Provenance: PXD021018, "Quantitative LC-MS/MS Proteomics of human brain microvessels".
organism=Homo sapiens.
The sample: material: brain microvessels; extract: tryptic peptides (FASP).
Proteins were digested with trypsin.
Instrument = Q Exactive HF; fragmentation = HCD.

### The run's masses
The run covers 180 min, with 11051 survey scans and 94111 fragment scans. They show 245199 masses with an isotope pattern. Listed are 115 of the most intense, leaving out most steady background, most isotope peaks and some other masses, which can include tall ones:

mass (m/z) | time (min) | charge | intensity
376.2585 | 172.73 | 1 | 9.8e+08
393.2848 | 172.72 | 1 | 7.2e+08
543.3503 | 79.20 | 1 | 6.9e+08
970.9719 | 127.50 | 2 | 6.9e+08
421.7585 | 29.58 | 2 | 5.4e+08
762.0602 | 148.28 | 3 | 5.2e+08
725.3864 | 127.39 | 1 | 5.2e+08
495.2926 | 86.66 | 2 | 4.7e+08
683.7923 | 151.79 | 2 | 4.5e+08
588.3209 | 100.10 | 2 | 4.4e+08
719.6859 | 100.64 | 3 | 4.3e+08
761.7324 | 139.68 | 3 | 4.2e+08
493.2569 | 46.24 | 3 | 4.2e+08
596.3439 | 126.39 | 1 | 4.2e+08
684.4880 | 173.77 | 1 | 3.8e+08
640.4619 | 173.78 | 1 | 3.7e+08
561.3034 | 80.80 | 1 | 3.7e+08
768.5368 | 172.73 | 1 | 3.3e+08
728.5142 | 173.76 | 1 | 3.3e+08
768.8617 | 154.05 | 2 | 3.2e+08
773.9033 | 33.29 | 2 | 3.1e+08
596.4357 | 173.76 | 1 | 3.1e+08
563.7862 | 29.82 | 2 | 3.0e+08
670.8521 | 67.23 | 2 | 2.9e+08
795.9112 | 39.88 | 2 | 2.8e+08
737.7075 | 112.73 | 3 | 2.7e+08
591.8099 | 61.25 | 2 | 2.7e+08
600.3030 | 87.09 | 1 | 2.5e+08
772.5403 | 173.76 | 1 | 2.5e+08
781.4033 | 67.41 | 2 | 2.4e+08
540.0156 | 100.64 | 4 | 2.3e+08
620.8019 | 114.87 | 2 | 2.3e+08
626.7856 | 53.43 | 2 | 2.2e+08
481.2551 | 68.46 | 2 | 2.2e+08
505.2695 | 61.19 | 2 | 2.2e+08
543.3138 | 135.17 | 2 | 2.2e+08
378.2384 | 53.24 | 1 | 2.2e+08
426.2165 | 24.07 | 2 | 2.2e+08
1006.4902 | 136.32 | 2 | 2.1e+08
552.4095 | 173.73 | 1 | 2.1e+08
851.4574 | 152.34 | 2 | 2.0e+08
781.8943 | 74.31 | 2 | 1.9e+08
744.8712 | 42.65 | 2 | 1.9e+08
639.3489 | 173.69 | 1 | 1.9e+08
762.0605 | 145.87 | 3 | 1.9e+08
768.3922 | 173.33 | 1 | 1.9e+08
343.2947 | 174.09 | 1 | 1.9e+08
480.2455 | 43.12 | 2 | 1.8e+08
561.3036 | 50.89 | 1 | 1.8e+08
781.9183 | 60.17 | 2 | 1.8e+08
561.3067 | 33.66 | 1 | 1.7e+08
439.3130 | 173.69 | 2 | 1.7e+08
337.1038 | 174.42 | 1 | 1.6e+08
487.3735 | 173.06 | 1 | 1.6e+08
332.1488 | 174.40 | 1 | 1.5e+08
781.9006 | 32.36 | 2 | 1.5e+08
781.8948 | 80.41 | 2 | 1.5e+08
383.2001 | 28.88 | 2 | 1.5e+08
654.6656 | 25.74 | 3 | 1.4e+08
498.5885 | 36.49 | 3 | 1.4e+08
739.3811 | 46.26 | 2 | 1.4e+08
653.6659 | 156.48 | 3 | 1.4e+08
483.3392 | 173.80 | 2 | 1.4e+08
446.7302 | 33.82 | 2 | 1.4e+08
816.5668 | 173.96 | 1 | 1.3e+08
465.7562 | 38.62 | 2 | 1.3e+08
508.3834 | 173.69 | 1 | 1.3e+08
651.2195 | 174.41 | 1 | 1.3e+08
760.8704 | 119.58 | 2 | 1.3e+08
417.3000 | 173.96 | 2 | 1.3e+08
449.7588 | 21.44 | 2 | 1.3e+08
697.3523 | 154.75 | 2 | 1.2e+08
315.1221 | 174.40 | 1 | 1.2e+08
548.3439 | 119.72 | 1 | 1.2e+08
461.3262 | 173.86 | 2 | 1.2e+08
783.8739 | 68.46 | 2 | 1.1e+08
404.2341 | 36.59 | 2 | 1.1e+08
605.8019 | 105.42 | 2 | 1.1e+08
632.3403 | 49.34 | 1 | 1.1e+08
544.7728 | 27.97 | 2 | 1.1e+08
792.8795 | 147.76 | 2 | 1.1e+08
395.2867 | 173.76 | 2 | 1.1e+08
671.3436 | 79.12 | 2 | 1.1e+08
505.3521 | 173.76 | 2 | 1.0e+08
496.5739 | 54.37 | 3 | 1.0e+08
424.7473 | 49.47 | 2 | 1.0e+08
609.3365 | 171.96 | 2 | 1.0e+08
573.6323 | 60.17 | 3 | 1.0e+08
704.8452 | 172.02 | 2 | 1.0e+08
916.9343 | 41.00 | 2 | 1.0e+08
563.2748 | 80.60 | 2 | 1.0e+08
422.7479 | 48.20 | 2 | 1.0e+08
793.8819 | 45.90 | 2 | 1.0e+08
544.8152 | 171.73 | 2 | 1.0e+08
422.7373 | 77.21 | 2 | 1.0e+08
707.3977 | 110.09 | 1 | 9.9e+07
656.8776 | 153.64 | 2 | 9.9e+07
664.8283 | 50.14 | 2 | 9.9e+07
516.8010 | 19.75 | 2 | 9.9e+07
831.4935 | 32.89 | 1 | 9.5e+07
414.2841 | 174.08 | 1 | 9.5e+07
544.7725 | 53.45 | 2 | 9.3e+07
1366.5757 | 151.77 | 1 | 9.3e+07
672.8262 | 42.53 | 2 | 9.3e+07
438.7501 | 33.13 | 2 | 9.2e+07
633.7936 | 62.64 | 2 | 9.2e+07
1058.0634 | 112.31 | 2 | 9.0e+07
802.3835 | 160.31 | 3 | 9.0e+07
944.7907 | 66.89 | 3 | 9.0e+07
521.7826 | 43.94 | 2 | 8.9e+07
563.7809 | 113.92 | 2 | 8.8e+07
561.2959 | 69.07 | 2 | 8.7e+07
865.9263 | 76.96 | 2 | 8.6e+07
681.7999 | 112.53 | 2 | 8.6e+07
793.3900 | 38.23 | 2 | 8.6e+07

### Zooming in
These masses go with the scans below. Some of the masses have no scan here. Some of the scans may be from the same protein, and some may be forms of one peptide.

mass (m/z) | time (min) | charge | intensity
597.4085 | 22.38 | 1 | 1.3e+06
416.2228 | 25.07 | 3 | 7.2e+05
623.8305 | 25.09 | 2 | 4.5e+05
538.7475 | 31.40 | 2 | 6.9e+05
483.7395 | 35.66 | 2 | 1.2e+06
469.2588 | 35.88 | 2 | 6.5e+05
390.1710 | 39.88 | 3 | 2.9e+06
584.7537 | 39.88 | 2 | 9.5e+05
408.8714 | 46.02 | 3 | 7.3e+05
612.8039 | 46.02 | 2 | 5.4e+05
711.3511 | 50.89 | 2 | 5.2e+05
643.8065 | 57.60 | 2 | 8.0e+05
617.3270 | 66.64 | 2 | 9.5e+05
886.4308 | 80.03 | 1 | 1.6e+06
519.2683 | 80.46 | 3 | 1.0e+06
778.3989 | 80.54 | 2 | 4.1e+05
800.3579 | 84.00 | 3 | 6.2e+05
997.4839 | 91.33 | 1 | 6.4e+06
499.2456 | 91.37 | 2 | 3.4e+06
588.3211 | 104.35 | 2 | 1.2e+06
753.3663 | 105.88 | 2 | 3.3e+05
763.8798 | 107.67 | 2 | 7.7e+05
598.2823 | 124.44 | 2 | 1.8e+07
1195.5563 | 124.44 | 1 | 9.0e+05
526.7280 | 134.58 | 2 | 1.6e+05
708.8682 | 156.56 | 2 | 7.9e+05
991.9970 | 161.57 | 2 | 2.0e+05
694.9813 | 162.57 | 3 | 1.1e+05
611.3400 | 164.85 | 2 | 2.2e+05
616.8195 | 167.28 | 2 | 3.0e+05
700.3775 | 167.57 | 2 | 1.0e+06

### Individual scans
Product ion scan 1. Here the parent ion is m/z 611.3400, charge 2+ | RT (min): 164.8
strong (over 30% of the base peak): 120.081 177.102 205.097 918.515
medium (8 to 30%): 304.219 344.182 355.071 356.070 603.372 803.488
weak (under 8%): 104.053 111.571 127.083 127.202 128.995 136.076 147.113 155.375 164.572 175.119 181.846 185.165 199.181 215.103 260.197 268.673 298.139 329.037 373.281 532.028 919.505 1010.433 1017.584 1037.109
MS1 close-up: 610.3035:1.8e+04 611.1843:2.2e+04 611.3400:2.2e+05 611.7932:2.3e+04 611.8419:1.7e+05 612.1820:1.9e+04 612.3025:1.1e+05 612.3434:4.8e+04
Assigned peaks: {"y1 +K": 147.113, "y2 +L": 260.197, "y3 +L": 373.281, "y5 +TE": 603.372, "y7 +SI": 803.488, "y8 +D": 918.515, "y9 +V": 1017.584, "b2 +GF": 205.097, "a2": 177.102, "VD internal": 215.103, "ITE internal": 344.182, "immonium F": 120.081}
Peptide call: GFVDSITELLK - secure, 99%
Source protein: Exocyst complex component 6B (EXOC6B, Q9Y2D4)

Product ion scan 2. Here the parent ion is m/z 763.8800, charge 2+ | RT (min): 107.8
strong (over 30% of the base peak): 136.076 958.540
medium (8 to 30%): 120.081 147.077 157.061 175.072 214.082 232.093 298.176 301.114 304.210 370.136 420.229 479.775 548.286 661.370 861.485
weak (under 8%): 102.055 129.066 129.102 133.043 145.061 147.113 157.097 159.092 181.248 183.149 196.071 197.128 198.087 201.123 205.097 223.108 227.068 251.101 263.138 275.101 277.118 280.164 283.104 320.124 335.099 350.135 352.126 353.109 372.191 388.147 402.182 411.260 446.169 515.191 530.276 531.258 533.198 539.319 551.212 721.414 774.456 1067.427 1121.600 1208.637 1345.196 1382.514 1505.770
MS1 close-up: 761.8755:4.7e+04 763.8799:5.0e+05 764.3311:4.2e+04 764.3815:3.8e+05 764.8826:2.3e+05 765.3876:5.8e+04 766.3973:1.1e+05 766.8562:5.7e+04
Assigned peaks: {"y1 +K": 147.113, "y3 +C[+57.0215]L": 420.229, "y4 +Q": 548.286, "y5 +L": 661.370, "y6 +L": 774.456, "y7 +S": 861.485, "y8 +P": 958.540, "y8 2+": 479.775, "y9 +Y": 1121.600, "y10 +S": 1208.637, "b2 +SS": 175.072, "b3 +G": 232.093, "y1-H2O": 129.102, "y4-H2O": 530.276, "y4-NH3": 531.258, "b2-H2O": 157.061, "b3-H2O": 214.082, "b4-H2O": 301.114, "b5-H2O": 388.147, "b6-H2O": 551.212, "a2": 147.077, "SG internal": 145.061, "SL internal": 201.123, "SY-CO internal": 223.108, "SY internal": 251.101, "PSL-H2O internal": 280.164, "PSL internal": 298.176, "LQC[+57.0215] internal": 402.182, "PSLL internal": 411.260, "PSLLQ internal": 539.319, "immonium C(cam)": 133.043, "immonium Y": 136.076}
Peptide call: SSGSSYPSLLQC[+57.0215]LK - secure, 99%
Source protein: Trypsin (P00761, Sus scrofa), a common contaminant

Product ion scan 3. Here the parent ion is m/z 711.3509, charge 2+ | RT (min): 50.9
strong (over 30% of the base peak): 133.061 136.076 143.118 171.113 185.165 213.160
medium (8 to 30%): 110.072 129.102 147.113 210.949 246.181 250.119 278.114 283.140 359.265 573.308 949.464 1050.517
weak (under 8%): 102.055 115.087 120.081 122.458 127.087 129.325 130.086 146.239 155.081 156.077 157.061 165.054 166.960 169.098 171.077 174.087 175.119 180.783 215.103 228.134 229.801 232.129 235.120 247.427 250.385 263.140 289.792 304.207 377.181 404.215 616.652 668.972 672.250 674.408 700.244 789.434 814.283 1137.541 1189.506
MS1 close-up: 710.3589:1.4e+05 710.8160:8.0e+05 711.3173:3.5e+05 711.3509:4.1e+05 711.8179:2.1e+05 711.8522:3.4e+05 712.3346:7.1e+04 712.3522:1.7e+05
Assigned peaks: {"y1 +K": 147.113, "y2 +V": 246.181, "y3 +L": 359.265, "y6 +DSI": 674.408, "y7 +D": 789.434, "y8 +C[+57.0215]": 949.464, "y9 +T": 1050.517, "y10 +S": 1137.541, "b2 +GL": 171.113, "y1-H2O": 129.102, "y1-NH3": 130.086, "a2": 143.118}
Peptide call: GLNSTC[+57.0215]DDSILVK - secure, 99%
Source protein: Hexokinase-1 (HK1, P19367)

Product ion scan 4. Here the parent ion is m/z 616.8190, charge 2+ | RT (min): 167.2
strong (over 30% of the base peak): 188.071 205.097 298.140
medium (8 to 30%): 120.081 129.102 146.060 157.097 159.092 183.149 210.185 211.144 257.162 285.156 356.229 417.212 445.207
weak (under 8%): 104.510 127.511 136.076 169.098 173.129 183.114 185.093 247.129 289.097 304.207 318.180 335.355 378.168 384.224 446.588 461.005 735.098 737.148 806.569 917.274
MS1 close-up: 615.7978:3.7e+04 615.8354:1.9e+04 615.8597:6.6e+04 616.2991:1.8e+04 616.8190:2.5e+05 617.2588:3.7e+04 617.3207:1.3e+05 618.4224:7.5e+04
Assigned peaks: {"y1 +W": 205.097, "y2 +I": 318.180, "b2 +GV": 157.097, "b4 +AG": 285.156, "b5 +V": 384.224, "a2": 129.102, "a4": 257.162, "a5": 356.229, "PAE internal": 298.140, "PAEF internal": 445.207, "immonium F": 120.081, "immonium W": 159.092}
Peptide call: GVAGVPAEFSIW - probable, 90%
Source protein: Filamin-C (FLNC, Q14315)

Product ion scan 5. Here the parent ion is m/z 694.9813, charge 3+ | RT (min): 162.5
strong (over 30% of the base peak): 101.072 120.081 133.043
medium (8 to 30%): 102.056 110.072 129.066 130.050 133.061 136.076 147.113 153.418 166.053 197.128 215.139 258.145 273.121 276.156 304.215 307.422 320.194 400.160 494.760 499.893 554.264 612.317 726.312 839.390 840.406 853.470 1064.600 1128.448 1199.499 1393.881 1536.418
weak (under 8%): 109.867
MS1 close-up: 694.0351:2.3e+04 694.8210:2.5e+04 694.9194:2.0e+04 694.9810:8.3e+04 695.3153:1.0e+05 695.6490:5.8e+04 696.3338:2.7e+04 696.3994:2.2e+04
Assigned peaks: {"y1 +K": 147.113, "y2 +E": 276.156, "y4 +FM": 554.264, "y6 +GD": 726.312, "y7 +L": 839.390, "y9 +EC[+57.0215]": 1128.448, "y10 +A": 1199.499, "b3 +GSQ": 273.121, "y2-H2O": 258.145, "FDH internal": 400.160, "immonium Q": 101.072, "immonium E": 102.056, "immonium H": 110.072, "immonium F": 120.081, "immonium C(cam)": 133.043}
Peptide call: GSQLFDHVAEC[+57.0215]LGDFMEK - probable, 90%
Source protein: Hexokinase-1 (HK1, P19367)

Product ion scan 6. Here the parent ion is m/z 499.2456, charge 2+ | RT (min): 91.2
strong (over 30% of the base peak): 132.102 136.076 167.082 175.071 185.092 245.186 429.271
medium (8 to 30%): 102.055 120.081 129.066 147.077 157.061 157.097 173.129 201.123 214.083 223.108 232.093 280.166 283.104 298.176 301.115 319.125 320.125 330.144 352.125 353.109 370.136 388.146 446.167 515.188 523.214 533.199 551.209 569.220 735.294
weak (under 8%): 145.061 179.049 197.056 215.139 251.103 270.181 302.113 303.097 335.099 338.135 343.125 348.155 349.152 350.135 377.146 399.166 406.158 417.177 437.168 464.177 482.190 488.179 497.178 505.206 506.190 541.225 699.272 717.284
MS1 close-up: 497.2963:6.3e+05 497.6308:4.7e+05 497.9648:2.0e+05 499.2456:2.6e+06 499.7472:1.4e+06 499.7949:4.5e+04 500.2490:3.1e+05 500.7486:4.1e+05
Against scan 2, this peptide measures about 529.27 Da lighter. Shared peaks include scan 2's b2 and b3. Shifted by that mass: that scan's y5 to 132.102 (y1 here), y6 to 245.186 (y2 here), y8 to 429.271 (y4 here).
Assigned peaks: {"y1 +L": 132.102, "y2 +L": 245.186, "y4 +PS": 429.271, "b2 +SS": 175.071, "b3 +G": 232.093, "b4 +S": 319.125, "b5 +S": 406.158, "b6 +Y": 569.220, "b2-H2O": 157.061, "b3-H2O": 214.083, "b4-H2O": 301.115, "b5-H2O": 388.146, "b6-H2O": 551.209, "b8-H2O": 735.294, "a2": 147.077, "a6": 541.225, "SG internal": 145.061, "PS-CO internal": 157.097, "PS-H2O internal": 167.082, "SL-CO internal": 173.129, "PS internal": 185.092, "SL internal": 201.123, "SY-CO internal": 223.108, "SY internal": 251.103, "PSL-H2O internal": 280.166, "PSL internal": 298.176, "SSY-H2O internal": 320.125, "SYP-H2O internal": 330.144, "SSY internal": 338.135, "SYP internal": 348.155, "immonium Y": 136.076}
Peptide call: SSGSSYPSLL - secure, 99%
Source protein: Trypsin (P00761, Sus scrofa), a common contaminant

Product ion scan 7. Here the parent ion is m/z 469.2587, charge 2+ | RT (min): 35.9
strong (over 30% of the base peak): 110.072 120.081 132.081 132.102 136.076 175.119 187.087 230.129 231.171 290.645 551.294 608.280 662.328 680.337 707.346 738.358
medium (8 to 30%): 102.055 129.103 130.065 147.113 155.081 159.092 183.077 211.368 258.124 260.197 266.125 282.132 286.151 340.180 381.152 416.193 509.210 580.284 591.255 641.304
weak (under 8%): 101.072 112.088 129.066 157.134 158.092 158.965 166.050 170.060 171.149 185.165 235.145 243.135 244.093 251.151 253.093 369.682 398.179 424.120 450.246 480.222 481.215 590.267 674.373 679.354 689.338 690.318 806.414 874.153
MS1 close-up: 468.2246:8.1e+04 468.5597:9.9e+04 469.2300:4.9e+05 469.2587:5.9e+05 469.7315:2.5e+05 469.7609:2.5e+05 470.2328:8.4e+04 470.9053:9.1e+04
Assigned peaks: {"y1 +L": 132.102, "y2 +V": 231.171, "b2 +AG": 129.066, "b3 +H": 266.125, "b4 +D": 381.152, "b5 +Q": 509.210, "b6 +V": 608.280, "b7 +V": 707.346, "b8 +V": 806.414, "b6-H2O": 590.267, "b6-NH3": 591.255, "b7-H2O": 689.338, "b7-NH3": 690.318, "a2": 101.072, "a5": 481.215, "a6": 580.284, "a7": 679.354, "HDQV internal": 480.222, "immonium H": 110.072}
Peptide call: AGHDQVVVL - secure, 99%
Source protein: Cytochrome b-245 chaperone 1 (CYBC1, Q9BQA9)

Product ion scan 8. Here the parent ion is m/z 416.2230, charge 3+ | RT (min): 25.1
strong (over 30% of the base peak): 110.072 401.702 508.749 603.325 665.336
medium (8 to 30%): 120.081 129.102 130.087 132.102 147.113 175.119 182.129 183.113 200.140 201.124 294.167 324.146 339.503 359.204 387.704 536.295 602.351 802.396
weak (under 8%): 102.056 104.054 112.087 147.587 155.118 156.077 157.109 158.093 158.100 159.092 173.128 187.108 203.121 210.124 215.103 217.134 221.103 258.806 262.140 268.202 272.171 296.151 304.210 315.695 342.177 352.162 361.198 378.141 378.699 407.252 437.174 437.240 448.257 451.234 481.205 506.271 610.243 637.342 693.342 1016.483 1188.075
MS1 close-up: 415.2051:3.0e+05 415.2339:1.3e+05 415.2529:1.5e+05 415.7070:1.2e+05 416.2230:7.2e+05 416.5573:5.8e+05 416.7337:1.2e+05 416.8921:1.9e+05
Assigned peaks: {"y1 +L": 132.102, "b2 +RH": 294.167, "b2 2+": 147.587, "b3 +L": 407.252, "b4 +E": 536.295, "b5 +E": 665.336, "b6 +H": 802.396, "b6 2+": 401.702, "b7 2+ +V": 451.234, "b8 +D": 1016.483, "b8 2+": 508.749, "a5": 637.342, "VD-CO internal": 187.108, "VD internal": 215.103, "HVD internal": 352.162, "EHVD internal": 481.205, "immonium E": 102.056, "immonium H": 110.072, "immonium R-NH3": 112.087}
Peptide call: RHLEEHVDVL - secure, 99%
Source protein: 26S proteasome non-ATPase regulatory subunit 14 (PSMD14, O00487)

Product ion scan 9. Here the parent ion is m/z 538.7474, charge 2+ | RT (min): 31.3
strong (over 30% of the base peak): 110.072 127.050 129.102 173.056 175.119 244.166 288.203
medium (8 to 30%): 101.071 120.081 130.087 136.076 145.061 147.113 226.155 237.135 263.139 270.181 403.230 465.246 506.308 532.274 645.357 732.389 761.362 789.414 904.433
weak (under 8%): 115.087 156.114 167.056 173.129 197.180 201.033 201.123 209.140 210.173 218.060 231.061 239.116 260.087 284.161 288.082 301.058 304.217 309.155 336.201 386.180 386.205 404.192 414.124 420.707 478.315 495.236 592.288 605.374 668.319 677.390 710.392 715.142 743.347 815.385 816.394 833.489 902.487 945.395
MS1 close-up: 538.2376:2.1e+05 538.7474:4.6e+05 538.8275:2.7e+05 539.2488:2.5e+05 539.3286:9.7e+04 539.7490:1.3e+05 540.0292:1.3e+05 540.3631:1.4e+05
Assigned peaks: {"y1 +R": 175.119, "y2 +I": 288.203, "y3 +D": 403.230, "y4 +E": 532.274, "y5 +L": 645.357, "y6 +S": 732.389, "y7 +G": 789.414, "y8 +D": 904.433, "b2 +GD": 173.056, "b3 +D": 288.082, "y3-NH3": 386.205, "b5-H2O": 414.124, "a2": 145.061, "a3": 260.087}
Peptide call: GDDGSLEDIR - secure, 99%
Source protein: Hexokinase-1 (HK1, P19367)

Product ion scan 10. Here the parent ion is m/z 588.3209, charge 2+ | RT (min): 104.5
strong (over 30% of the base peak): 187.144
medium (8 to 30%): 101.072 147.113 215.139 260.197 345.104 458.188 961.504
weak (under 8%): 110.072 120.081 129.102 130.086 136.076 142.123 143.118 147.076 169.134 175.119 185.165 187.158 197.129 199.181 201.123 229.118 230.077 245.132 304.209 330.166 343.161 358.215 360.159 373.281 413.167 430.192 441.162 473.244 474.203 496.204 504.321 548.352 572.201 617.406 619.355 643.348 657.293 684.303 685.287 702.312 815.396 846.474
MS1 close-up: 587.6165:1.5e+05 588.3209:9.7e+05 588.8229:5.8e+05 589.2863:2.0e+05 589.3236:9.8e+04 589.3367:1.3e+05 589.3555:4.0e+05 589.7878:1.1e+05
Assigned peaks: {"y1 +K": 147.113, "y2 +I": 260.197, "y3 +L": 373.281, "y4 +M": 504.321, "y5 +I": 617.406, "y7 +ND": 846.474, "y8 +D": 961.504, "b2 +TL": 215.139, "b3 +D": 330.166, "y1-H2O": 129.102, "y1-NH3": 130.086, "b2-H2O": 197.129, "a2": 187.144, "LD-CO internal": 201.123, "LD internal": 229.118, "DN internal": 230.077, "IM internal": 245.132, "LDN internal": 343.161, "DND internal": 345.104, "IML internal": 358.215, "DIM internal": 360.159, "LDND internal": 458.188, "DIML internal": 473.244, "NDIM internal": 474.203}
Peptide call: TLDNDIMLIK - secure, 99%
Source protein: Trypsin (P00761, Sus scrofa), a common contaminant

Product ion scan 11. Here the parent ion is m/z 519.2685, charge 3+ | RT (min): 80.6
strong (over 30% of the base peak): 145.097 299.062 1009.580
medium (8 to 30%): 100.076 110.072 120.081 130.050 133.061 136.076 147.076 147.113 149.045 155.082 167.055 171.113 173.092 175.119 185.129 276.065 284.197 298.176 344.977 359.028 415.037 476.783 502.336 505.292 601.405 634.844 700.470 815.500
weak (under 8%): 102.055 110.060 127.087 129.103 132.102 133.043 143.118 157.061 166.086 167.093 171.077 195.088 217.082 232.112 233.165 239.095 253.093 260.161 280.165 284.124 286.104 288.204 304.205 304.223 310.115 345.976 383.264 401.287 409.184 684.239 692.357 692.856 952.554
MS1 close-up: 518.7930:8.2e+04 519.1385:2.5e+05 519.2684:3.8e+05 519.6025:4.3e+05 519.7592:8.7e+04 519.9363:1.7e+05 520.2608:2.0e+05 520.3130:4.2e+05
Assigned peaks: {"y1 +R": 175.119, "y2 +L": 288.204, "y3 +L": 401.287, "y4 +T": 502.336, "y5 +V": 601.405, "y6 +V": 700.470, "y7 +D": 815.500, "y8 +H": 952.554, "y8 2+": 476.783, "y9 +G": 1009.580, "y9 2+": 505.292, "y11 2+ +C[+57.0215]V": 634.844, "y12 2+ +D": 692.357, "b2 +AT": 173.092, "b2-H2O": 155.082, "a2": 145.097, "GHD internal": 310.115, "VGHD internal": 409.184, "immonium H": 110.072, "immonium C(cam)": 133.043, "y12 2+ 13C": 692.856}
Peptide call: ATDC[+57.0215]VGHDVVTLLR - secure, 99%
Source protein: Hexokinase-1 (HK1, P19367)

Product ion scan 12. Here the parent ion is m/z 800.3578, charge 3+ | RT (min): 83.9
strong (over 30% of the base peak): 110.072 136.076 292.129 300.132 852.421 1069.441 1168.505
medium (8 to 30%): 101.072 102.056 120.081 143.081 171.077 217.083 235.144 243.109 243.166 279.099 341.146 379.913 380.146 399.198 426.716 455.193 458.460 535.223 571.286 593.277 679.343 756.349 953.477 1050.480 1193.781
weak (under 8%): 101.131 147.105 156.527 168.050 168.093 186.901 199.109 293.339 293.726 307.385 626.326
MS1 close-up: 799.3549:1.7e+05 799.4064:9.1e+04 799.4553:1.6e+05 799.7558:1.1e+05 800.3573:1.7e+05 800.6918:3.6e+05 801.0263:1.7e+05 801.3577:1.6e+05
Assigned peaks: {"y3 +HGS": 300.132, "y4 +V": 399.198, "y6 +NI": 626.326, "y8 +PE": 852.421, "y8 2+": 426.716, "y9 +T": 953.477, "b2 +NQ": 243.109, "b5 +NVH": 593.277, "b9": 1069.441, "b9 2+": 535.223, "b10 +V": 1168.505, "b18 2+": 1050.480, "TP internal": 199.109, "ES internal": 217.083, "YD internal": 279.099, "PEN internal": 341.146, "YDT internal": 380.146, "immonium Q": 101.072, "immonium E": 102.056, "immonium H": 110.072, "immonium Y": 136.076}
Peptide call: NQNVHMESEVYDTPENIVHGS - probable, 90%
Source protein: Hexokinase-1 (HK1, P19367)

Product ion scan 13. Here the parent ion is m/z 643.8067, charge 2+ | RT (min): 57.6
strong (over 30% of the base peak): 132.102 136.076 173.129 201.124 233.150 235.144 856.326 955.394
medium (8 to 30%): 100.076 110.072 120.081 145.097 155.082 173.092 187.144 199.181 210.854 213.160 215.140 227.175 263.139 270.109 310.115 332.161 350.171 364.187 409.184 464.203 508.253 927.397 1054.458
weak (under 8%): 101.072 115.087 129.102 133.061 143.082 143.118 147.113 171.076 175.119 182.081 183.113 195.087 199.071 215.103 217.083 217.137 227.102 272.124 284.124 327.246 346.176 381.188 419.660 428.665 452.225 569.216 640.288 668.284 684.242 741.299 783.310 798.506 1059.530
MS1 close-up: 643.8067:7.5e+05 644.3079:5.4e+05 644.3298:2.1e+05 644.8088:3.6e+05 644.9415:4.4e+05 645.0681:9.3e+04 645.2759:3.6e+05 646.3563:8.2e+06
Relative to scan 11, this peptide measures about 269.18 Da lighter. Shared peaks include that scan's b2. Moved by the same mass: scan 11's y3 to 132.102 (y1 here), y4 to 233.150 (y2 here).
Assigned peaks: {"y1 +L": 132.102, "y2 +T": 233.150, "b2 +AT": 173.092, "b7": 741.299, "b8 +D": 856.326, "b8 2+": 428.665, "b9 +V": 955.394, "b10 +V": 1054.458, "y2-H2O": 215.140, "b2-H2O": 155.082, "b3-H2O": 270.109, "b8-H2O 2+": 419.660, "a2": 145.097, "a9": 927.397, "GHD internal": 310.115, "VGHD internal": 409.184, "immonium H": 110.072}
Peptide call: ATDC[+57.0215]VGHDVVTL - secure, 99%
Source protein: Hexokinase-1 (HK1, P19367)

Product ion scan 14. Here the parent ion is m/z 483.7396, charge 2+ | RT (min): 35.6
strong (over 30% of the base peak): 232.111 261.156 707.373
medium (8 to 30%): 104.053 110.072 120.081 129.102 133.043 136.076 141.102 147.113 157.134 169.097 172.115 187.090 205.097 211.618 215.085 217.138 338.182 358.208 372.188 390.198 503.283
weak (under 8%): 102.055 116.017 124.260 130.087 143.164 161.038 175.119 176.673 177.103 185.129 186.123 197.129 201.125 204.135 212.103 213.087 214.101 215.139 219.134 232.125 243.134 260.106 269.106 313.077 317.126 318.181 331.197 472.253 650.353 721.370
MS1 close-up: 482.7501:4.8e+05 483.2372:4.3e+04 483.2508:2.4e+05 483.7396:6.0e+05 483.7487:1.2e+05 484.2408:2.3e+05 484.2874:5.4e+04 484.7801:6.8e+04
Assigned peaks: {"y1 +K": 147.113, "y2 +G": 204.135, "y3 +G": 261.156, "y4 +E": 390.198, "y5 +L": 503.283, "y6 +F": 650.353, "y7 +G": 707.373, "b2 +C[+57.0215]V": 260.106, "b3 +G": 317.126, "y1-H2O": 129.102, "y1-NH3": 130.087, "y2-H2O": 186.123, "y4-H2O": 372.188, "y4-NH3 2+": 187.090, "a1": 133.043, "a2": 232.111, "GF-CO internal": 177.103, "GF internal": 205.097, "LE-CO internal": 215.139, "LE internal": 243.134, "GFL internal": 318.181, "immonium E": 102.055, "immonium F": 120.081}
Peptide call: C[+57.0215]VGFLEGGK - secure, 99%
Source protein: Trypsin (P00761, Sus scrofa) (or a close relative), a common contaminant

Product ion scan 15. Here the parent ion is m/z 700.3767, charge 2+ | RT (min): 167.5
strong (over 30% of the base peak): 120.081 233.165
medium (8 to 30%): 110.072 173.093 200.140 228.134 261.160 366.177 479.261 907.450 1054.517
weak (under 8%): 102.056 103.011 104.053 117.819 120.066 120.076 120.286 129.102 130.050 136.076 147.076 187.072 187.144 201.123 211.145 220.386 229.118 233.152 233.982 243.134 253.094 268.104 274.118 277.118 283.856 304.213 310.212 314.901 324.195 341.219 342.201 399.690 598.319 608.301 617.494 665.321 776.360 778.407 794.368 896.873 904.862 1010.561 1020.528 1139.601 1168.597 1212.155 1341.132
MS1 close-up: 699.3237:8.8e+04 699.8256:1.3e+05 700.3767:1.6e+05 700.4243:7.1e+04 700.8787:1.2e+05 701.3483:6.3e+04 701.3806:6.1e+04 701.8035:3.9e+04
Assigned peaks: {"y1 +T": 120.066, "y2 +L": 233.152, "y5 +HDL": 598.319, "y9": 1010.561, "y10 +E": 1139.601, "b2 +FL": 261.160, "b9": 1054.517, "y1-H2O": 102.056, "a2": 233.165, "EG internal": 187.072, "DL-CO internal": 201.123, "DL internal": 229.118, "LE internal": 243.134, "HD internal": 253.094, "DLL internal": 342.201, "IHD internal": 366.177, "LIHD internal": 479.261, "immonium H": 110.072, "immonium F": 120.081}
Peptide call: FLEGELIHDLLT - uncertain, 55%
Source protein: Eukaryotic translation initiation factor 3 subunit M (EIF3M, Q7L2H7), if the peptide is right

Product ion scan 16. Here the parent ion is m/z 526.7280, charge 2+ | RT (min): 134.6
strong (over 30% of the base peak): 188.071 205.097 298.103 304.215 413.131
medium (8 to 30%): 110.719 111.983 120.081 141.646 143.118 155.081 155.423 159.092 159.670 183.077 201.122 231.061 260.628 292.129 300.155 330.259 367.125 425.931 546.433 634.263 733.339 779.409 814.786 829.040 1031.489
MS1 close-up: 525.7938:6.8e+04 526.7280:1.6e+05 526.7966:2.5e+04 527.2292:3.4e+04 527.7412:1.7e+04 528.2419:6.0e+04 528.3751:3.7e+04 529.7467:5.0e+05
Assigned peaks: {"b2 +FG": 205.097, "b3 +S": 292.129, "immonium F": 120.081, "immonium W": 159.092}
Peptide call: FGSPADSWW - uncertain, 40%
Source protein: ATP-dependent RNA helicase DHX30 (DHX30, Q7L2E3), if the peptide is right

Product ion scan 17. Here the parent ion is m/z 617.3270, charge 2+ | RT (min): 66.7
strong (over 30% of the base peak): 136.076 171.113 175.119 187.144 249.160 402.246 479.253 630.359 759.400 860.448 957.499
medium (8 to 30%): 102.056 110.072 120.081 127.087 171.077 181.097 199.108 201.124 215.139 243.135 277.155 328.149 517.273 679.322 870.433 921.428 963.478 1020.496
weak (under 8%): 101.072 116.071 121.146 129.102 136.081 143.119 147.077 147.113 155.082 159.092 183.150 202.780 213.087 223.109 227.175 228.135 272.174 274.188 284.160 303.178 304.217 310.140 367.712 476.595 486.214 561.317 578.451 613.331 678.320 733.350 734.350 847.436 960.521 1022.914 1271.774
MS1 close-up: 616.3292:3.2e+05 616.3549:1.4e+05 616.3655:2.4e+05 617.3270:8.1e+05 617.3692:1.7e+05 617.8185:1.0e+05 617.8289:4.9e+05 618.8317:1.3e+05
Assigned peaks: {"y1 +R": 175.119, "y2 +V": 274.188, "y3 +Q": 402.246, "y4 +D": 517.273, "y5 +L": 630.359, "y6 +E": 759.400, "y7 +T": 860.448, "y8 +P": 957.499, "y8 2+": 479.253, "b2 +YI": 277.155, "y5-NH3": 613.331, "a2": 249.160, "PT-CO internal": 171.113, "PT-H2O internal": 181.097, "PT internal": 199.108, "EL-CO internal": 215.139, "QV internal": 228.135, "EL internal": 243.135, "PTE-H2O internal": 310.140, "PTE internal": 328.149, "immonium Q": 101.072, "immonium E": 102.056, "immonium Y": 136.076}
Peptide call: YIPTELDQVR - secure, 99%
Source protein: Eukaryotic translation initiation factor 3 subunit M (EIF3M, Q7L2H7)

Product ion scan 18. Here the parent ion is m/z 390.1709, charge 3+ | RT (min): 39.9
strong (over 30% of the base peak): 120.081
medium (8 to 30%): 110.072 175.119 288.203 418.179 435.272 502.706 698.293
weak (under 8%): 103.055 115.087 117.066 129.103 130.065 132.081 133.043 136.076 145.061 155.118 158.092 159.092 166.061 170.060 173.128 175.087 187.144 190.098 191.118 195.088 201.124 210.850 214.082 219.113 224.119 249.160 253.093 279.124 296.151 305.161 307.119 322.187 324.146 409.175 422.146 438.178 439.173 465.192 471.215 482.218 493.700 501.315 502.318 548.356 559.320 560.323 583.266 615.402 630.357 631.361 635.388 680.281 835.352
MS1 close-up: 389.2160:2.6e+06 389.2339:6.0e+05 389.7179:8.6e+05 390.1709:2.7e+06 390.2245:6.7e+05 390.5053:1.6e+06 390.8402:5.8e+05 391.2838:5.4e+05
Assigned peaks: {"y1 +R": 175.119, "y2 +F": 322.187, "y3 +C[+57.0215]": 482.218, "y4 +T": 583.266, "y5 +D": 698.293, "y6 +H": 835.352, "y6 2+": 418.179, "y6 3+": 279.124, "b3 +FWH": 471.215, "y1-NH3": 158.092, "y2-NH3": 305.161, "y3-NH3": 465.192, "y5-H2O": 680.281, "y6-H2O 2+": 409.175, "y7-NH3 2+": 502.706, "HD internal": 253.093, "WH-CO internal": 296.151, "WH internal": 324.146, "WHD internal": 439.173, "immonium H": 110.072, "immonium F": 120.081, "immonium C(cam)": 133.043, "immonium W": 159.092}
Peptide call: FWHDTC[+57.0215]FR - secure, 99%
Source protein: Four and a half LIM domains protein 1 (FHL1, Q13642)

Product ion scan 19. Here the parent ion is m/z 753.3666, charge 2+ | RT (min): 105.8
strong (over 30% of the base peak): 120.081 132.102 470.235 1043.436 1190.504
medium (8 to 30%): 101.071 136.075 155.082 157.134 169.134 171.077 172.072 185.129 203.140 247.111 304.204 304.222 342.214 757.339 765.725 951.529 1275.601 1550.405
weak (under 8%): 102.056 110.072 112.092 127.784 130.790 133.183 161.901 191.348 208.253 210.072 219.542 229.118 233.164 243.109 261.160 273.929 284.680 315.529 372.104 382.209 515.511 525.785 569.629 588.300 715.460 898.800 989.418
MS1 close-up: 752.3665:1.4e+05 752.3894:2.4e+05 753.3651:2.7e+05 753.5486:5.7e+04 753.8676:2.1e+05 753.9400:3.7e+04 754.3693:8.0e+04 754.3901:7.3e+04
Assigned peaks: {"y1 +L": 132.102, "y2 +A": 203.140, "b4": 470.235, "b7 +GTE": 757.339, "b10 +NGD": 1043.436, "b11 +F": 1190.504, "y2-H2O": 185.129, "NG internal": 172.072, "FL-CO internal": 233.164, "FL internal": 261.160, "immonium E": 102.056, "immonium F": 120.081}
Peptide call: RTPDGTENGDFLAL - probable, 90%
Source protein: Hexokinase-1 (HK1, P19367)

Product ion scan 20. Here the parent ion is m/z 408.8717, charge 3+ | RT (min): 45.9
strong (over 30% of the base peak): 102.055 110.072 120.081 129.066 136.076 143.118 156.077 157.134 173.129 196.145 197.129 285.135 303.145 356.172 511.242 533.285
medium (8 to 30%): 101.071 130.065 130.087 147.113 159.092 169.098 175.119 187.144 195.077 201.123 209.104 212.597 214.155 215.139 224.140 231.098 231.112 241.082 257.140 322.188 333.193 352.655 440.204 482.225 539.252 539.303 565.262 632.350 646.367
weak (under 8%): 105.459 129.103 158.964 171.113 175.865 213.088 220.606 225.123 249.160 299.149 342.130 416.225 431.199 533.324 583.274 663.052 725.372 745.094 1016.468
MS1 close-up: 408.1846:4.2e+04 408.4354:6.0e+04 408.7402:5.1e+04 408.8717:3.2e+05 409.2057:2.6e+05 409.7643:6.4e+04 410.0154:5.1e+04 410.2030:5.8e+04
Assigned peaks: {"y1 +H": 156.077, "y2 +F": 303.145, "y3 +H": 440.204, "y3 2+": 220.606, "y4 +A": 511.242, "y6 +TL": 725.372, "y2-H2O": 285.135, "b2-H2O": 224.140, "b2-NH3": 225.123, "b4-H2O": 482.225, "b5-H2O": 583.274, "a1": 101.071, "a2": 214.155, "LAH internal": 322.188, "AHF internal": 356.172, "immonium E": 102.055, "immonium H": 110.072, "immonium F": 120.081}
Peptide call: QIEETLAHFH - secure, 99%
Source protein: Hexokinase-1 (HK1, P19367)

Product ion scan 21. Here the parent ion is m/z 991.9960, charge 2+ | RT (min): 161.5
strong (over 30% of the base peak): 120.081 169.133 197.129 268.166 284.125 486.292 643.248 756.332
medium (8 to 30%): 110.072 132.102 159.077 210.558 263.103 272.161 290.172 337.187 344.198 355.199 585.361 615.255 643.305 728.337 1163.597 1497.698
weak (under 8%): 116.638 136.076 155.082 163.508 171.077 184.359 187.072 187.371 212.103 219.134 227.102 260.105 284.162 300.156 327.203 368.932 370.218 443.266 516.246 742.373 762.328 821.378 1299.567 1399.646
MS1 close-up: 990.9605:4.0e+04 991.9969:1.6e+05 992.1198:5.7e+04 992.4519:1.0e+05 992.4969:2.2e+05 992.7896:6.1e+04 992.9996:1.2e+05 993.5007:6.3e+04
Assigned peaks: {"y1 +L": 132.102, "y2 +S": 219.134, "y3 +A": 290.172, "y5 +PV": 486.292, "y6 +V": 585.361, "b5": 643.248, "b6 +I": 756.332, "b11": 1299.567, "b13 +VV": 1497.698, "y3-H2O": 272.161, "a5": 615.255, "a6": 728.337, "PVA internal": 268.166, "PFV internal": 344.198, "PVAS internal": 355.199, "PFVV internal": 443.266, "PDSPFV internal": 643.305, "immonium H": 110.072, "immonium F": 120.081}
Peptide call: FNDEHIPDSPFVVPVASL - probable, 90%
Source protein: Filamin-C (FLNC, Q14315)

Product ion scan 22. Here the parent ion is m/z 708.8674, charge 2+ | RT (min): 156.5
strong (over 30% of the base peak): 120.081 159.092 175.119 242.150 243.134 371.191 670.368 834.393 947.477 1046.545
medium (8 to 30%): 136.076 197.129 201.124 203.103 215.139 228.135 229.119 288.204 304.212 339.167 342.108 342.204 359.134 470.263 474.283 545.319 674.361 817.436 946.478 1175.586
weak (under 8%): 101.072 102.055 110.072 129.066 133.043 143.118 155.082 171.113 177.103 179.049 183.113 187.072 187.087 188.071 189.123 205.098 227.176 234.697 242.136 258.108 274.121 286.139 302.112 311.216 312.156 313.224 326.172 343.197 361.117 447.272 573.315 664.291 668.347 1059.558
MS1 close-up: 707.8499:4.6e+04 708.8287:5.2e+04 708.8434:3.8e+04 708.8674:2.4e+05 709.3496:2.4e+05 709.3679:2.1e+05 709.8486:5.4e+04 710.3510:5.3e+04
Assigned peaks: {"y1 +R": 175.119, "y2 +L": 288.204, "y3 +W": 474.283, "y4 +A": 545.319, "y5 +E": 674.361, "y6 +C[+57.0215]": 834.393, "y7 +I": 947.477, "y8 +V": 1046.545, "y9 +E": 1175.586, "b2 +GA": 129.066, "b3 +L": 242.150, "b4 +E": 371.191, "b5 +V": 470.263, "a2": 101.072, "a4": 343.197, "EV-CO internal": 201.124, "LE-CO internal": 215.139, "EV internal": 229.119, "LE internal": 243.134, "IC[+57.0215] internal": 274.121, "LEV internal": 342.204, "C[+57.0215]EA internal": 361.117, "immonium E": 102.055, "immonium C(cam)": 133.043, "immonium W": 159.092}
Peptide call: GALEVIC[+57.0215]EAWLR - secure, 99%
Source protein: Carbohydrate sulfotransferase 7 (CHST7, Q9NS84)

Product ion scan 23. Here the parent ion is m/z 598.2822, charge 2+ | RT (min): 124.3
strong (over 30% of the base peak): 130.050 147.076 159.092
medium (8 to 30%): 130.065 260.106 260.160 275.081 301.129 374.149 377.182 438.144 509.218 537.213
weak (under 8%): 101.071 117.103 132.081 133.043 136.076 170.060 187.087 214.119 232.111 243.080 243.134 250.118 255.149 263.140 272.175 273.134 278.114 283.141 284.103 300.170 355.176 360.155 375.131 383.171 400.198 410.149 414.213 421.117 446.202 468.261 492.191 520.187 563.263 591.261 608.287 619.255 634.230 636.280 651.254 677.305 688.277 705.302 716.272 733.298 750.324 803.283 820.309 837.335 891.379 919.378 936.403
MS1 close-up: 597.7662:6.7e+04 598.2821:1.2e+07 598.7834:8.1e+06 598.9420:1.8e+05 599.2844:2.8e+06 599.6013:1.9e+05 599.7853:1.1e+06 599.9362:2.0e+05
Assigned peaks: {"y1 +Q": 147.076, "y2 +I": 260.160, "b2 +VC[+57.0215]": 260.106, "b3 +N": 374.149, "b4 +Y": 537.213, "b5 +V": 636.280, "b6 +N": 750.324, "b7 +W": 936.403, "y1-NH3": 130.050, "y2-NH3": 243.134, "b4-NH3": 520.187, "b5-NH3": 619.255, "b6-NH3": 733.298, "b7-NH3": 919.378, "a2": 232.111, "a4": 509.218, "a5": 608.287, "VN internal": 214.119, "NY-CO internal": 250.118, "YV internal": 263.140, "WI-CO internal": 272.175, "NW-CO internal": 273.134, "C[+57.0215]N internal": 275.081, "NY internal": 278.114, "WI internal": 300.170, "NW internal": 301.129, "NYV internal": 377.182, "VNW internal": 400.198, "NWI internal": 414.213, "C[+57.0215]NY internal": 438.144, "YVNW internal": 563.263, "immonium Q": 101.071, "immonium C(cam)": 133.043, "immonium Y": 136.076, "immonium W": 159.092}
Peptide call: VC[+57.0215]NYVNWIQ - secure, 99%
Source protein: Trypsin (P00761, Sus scrofa), a common contaminant

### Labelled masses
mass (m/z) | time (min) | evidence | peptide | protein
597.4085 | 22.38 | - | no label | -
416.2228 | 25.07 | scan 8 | RHLEEHVDVL | PSMD14
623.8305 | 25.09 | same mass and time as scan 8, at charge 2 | RHLEEHVDVL | PSMD14
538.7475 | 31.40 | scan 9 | GDDGSLEDIR | HK1
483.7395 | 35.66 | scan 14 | C[+57.0215]VGFLEGGK | Trypsin (P00761) of Sus scrofa (or a close relative), a contaminant
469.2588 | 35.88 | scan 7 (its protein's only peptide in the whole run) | AGHDQVVVL | CYBC1 (rests on one peptide)
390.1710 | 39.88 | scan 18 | FWHDTC[+57.0215]FR | FHL1
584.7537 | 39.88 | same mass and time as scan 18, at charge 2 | FWHDTC[+57.0215]FR | FHL1
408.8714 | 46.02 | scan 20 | QIEETLAHFH | HK1
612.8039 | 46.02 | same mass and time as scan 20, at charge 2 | QIEETLAHFH | HK1
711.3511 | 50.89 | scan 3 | GLNSTC[+57.0215]DDSILVK | HK1
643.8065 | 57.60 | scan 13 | ATDC[+57.0215]VGHDVVTL | HK1
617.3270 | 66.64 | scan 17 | YIPTELDQVR | EIF3M
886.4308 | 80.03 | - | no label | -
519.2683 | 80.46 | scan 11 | ATDC[+57.0215]VGHDVVTLLR | HK1
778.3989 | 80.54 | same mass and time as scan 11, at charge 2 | ATDC[+57.0215]VGHDVVTLLR | HK1
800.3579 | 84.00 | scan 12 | NQNVHMESEVYDTPENIVHGS | HK1
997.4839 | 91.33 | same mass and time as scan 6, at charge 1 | SSGSSYPSLL | Trypsin (P00761) of Sus scrofa, a contaminant
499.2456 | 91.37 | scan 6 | SSGSSYPSLL | Trypsin (P00761) of Sus scrofa, a contaminant
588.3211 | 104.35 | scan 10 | TLDNDIMLIK | Trypsin (P00761) of Sus scrofa, a contaminant
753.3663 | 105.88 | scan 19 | RTPDGTENGDFLAL | HK1
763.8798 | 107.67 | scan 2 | SSGSSYPSLLQC[+57.0215]LK | Trypsin (P00761) of Sus scrofa, a contaminant
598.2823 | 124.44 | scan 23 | VC[+57.0215]NYVNWIQ | Trypsin (P00761) of Sus scrofa, a contaminant
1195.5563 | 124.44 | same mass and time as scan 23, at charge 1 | VC[+57.0215]NYVNWIQ | Trypsin (P00761) of Sus scrofa, a contaminant
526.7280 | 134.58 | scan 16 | FGSPADSWW (only a guess) | DHX30, if the peptide is right
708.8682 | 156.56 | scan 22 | GALEVIC[+57.0215]EAWLR | CHST7
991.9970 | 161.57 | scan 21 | FNDEHIPDSPFVVPVASL | FLNC
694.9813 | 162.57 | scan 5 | GSQLFDHVAEC[+57.0215]LGDFMEK | HK1
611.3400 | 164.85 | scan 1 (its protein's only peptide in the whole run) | GFVDSITELLK | EXOC6B (rests on one peptide)
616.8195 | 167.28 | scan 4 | GVAGVPAEFSIW | FLNC
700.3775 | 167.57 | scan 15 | FLEGELIHDLLT (uncertain) | EIF3M, if the peptide is right

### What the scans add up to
- Scans 2, 6, 10, 14 and 23: 5 peptides of Trypsin (P00761, Sus scrofa), a common contaminant. These scans cover residues 88-97, 134-147, 170-178 and 217-225 of its 231 residues. 1 of the peptides could also come from a close relative.
- Scans 3, 5, 9, 11, 12, 13, 19 and 20: 8 peptides of Hexokinase-1 (HK1, P19367). These scans cover residues 102-140, 265-274, 469-478, 518-531, 625-638 and 808-820 of its 917 residues.
- Scans 4 and 21: 2 peptides of Filamin-C (FLNC, Q14315). These scans cover residues 2327-2338 and 2387-2404 of its 2725 residues.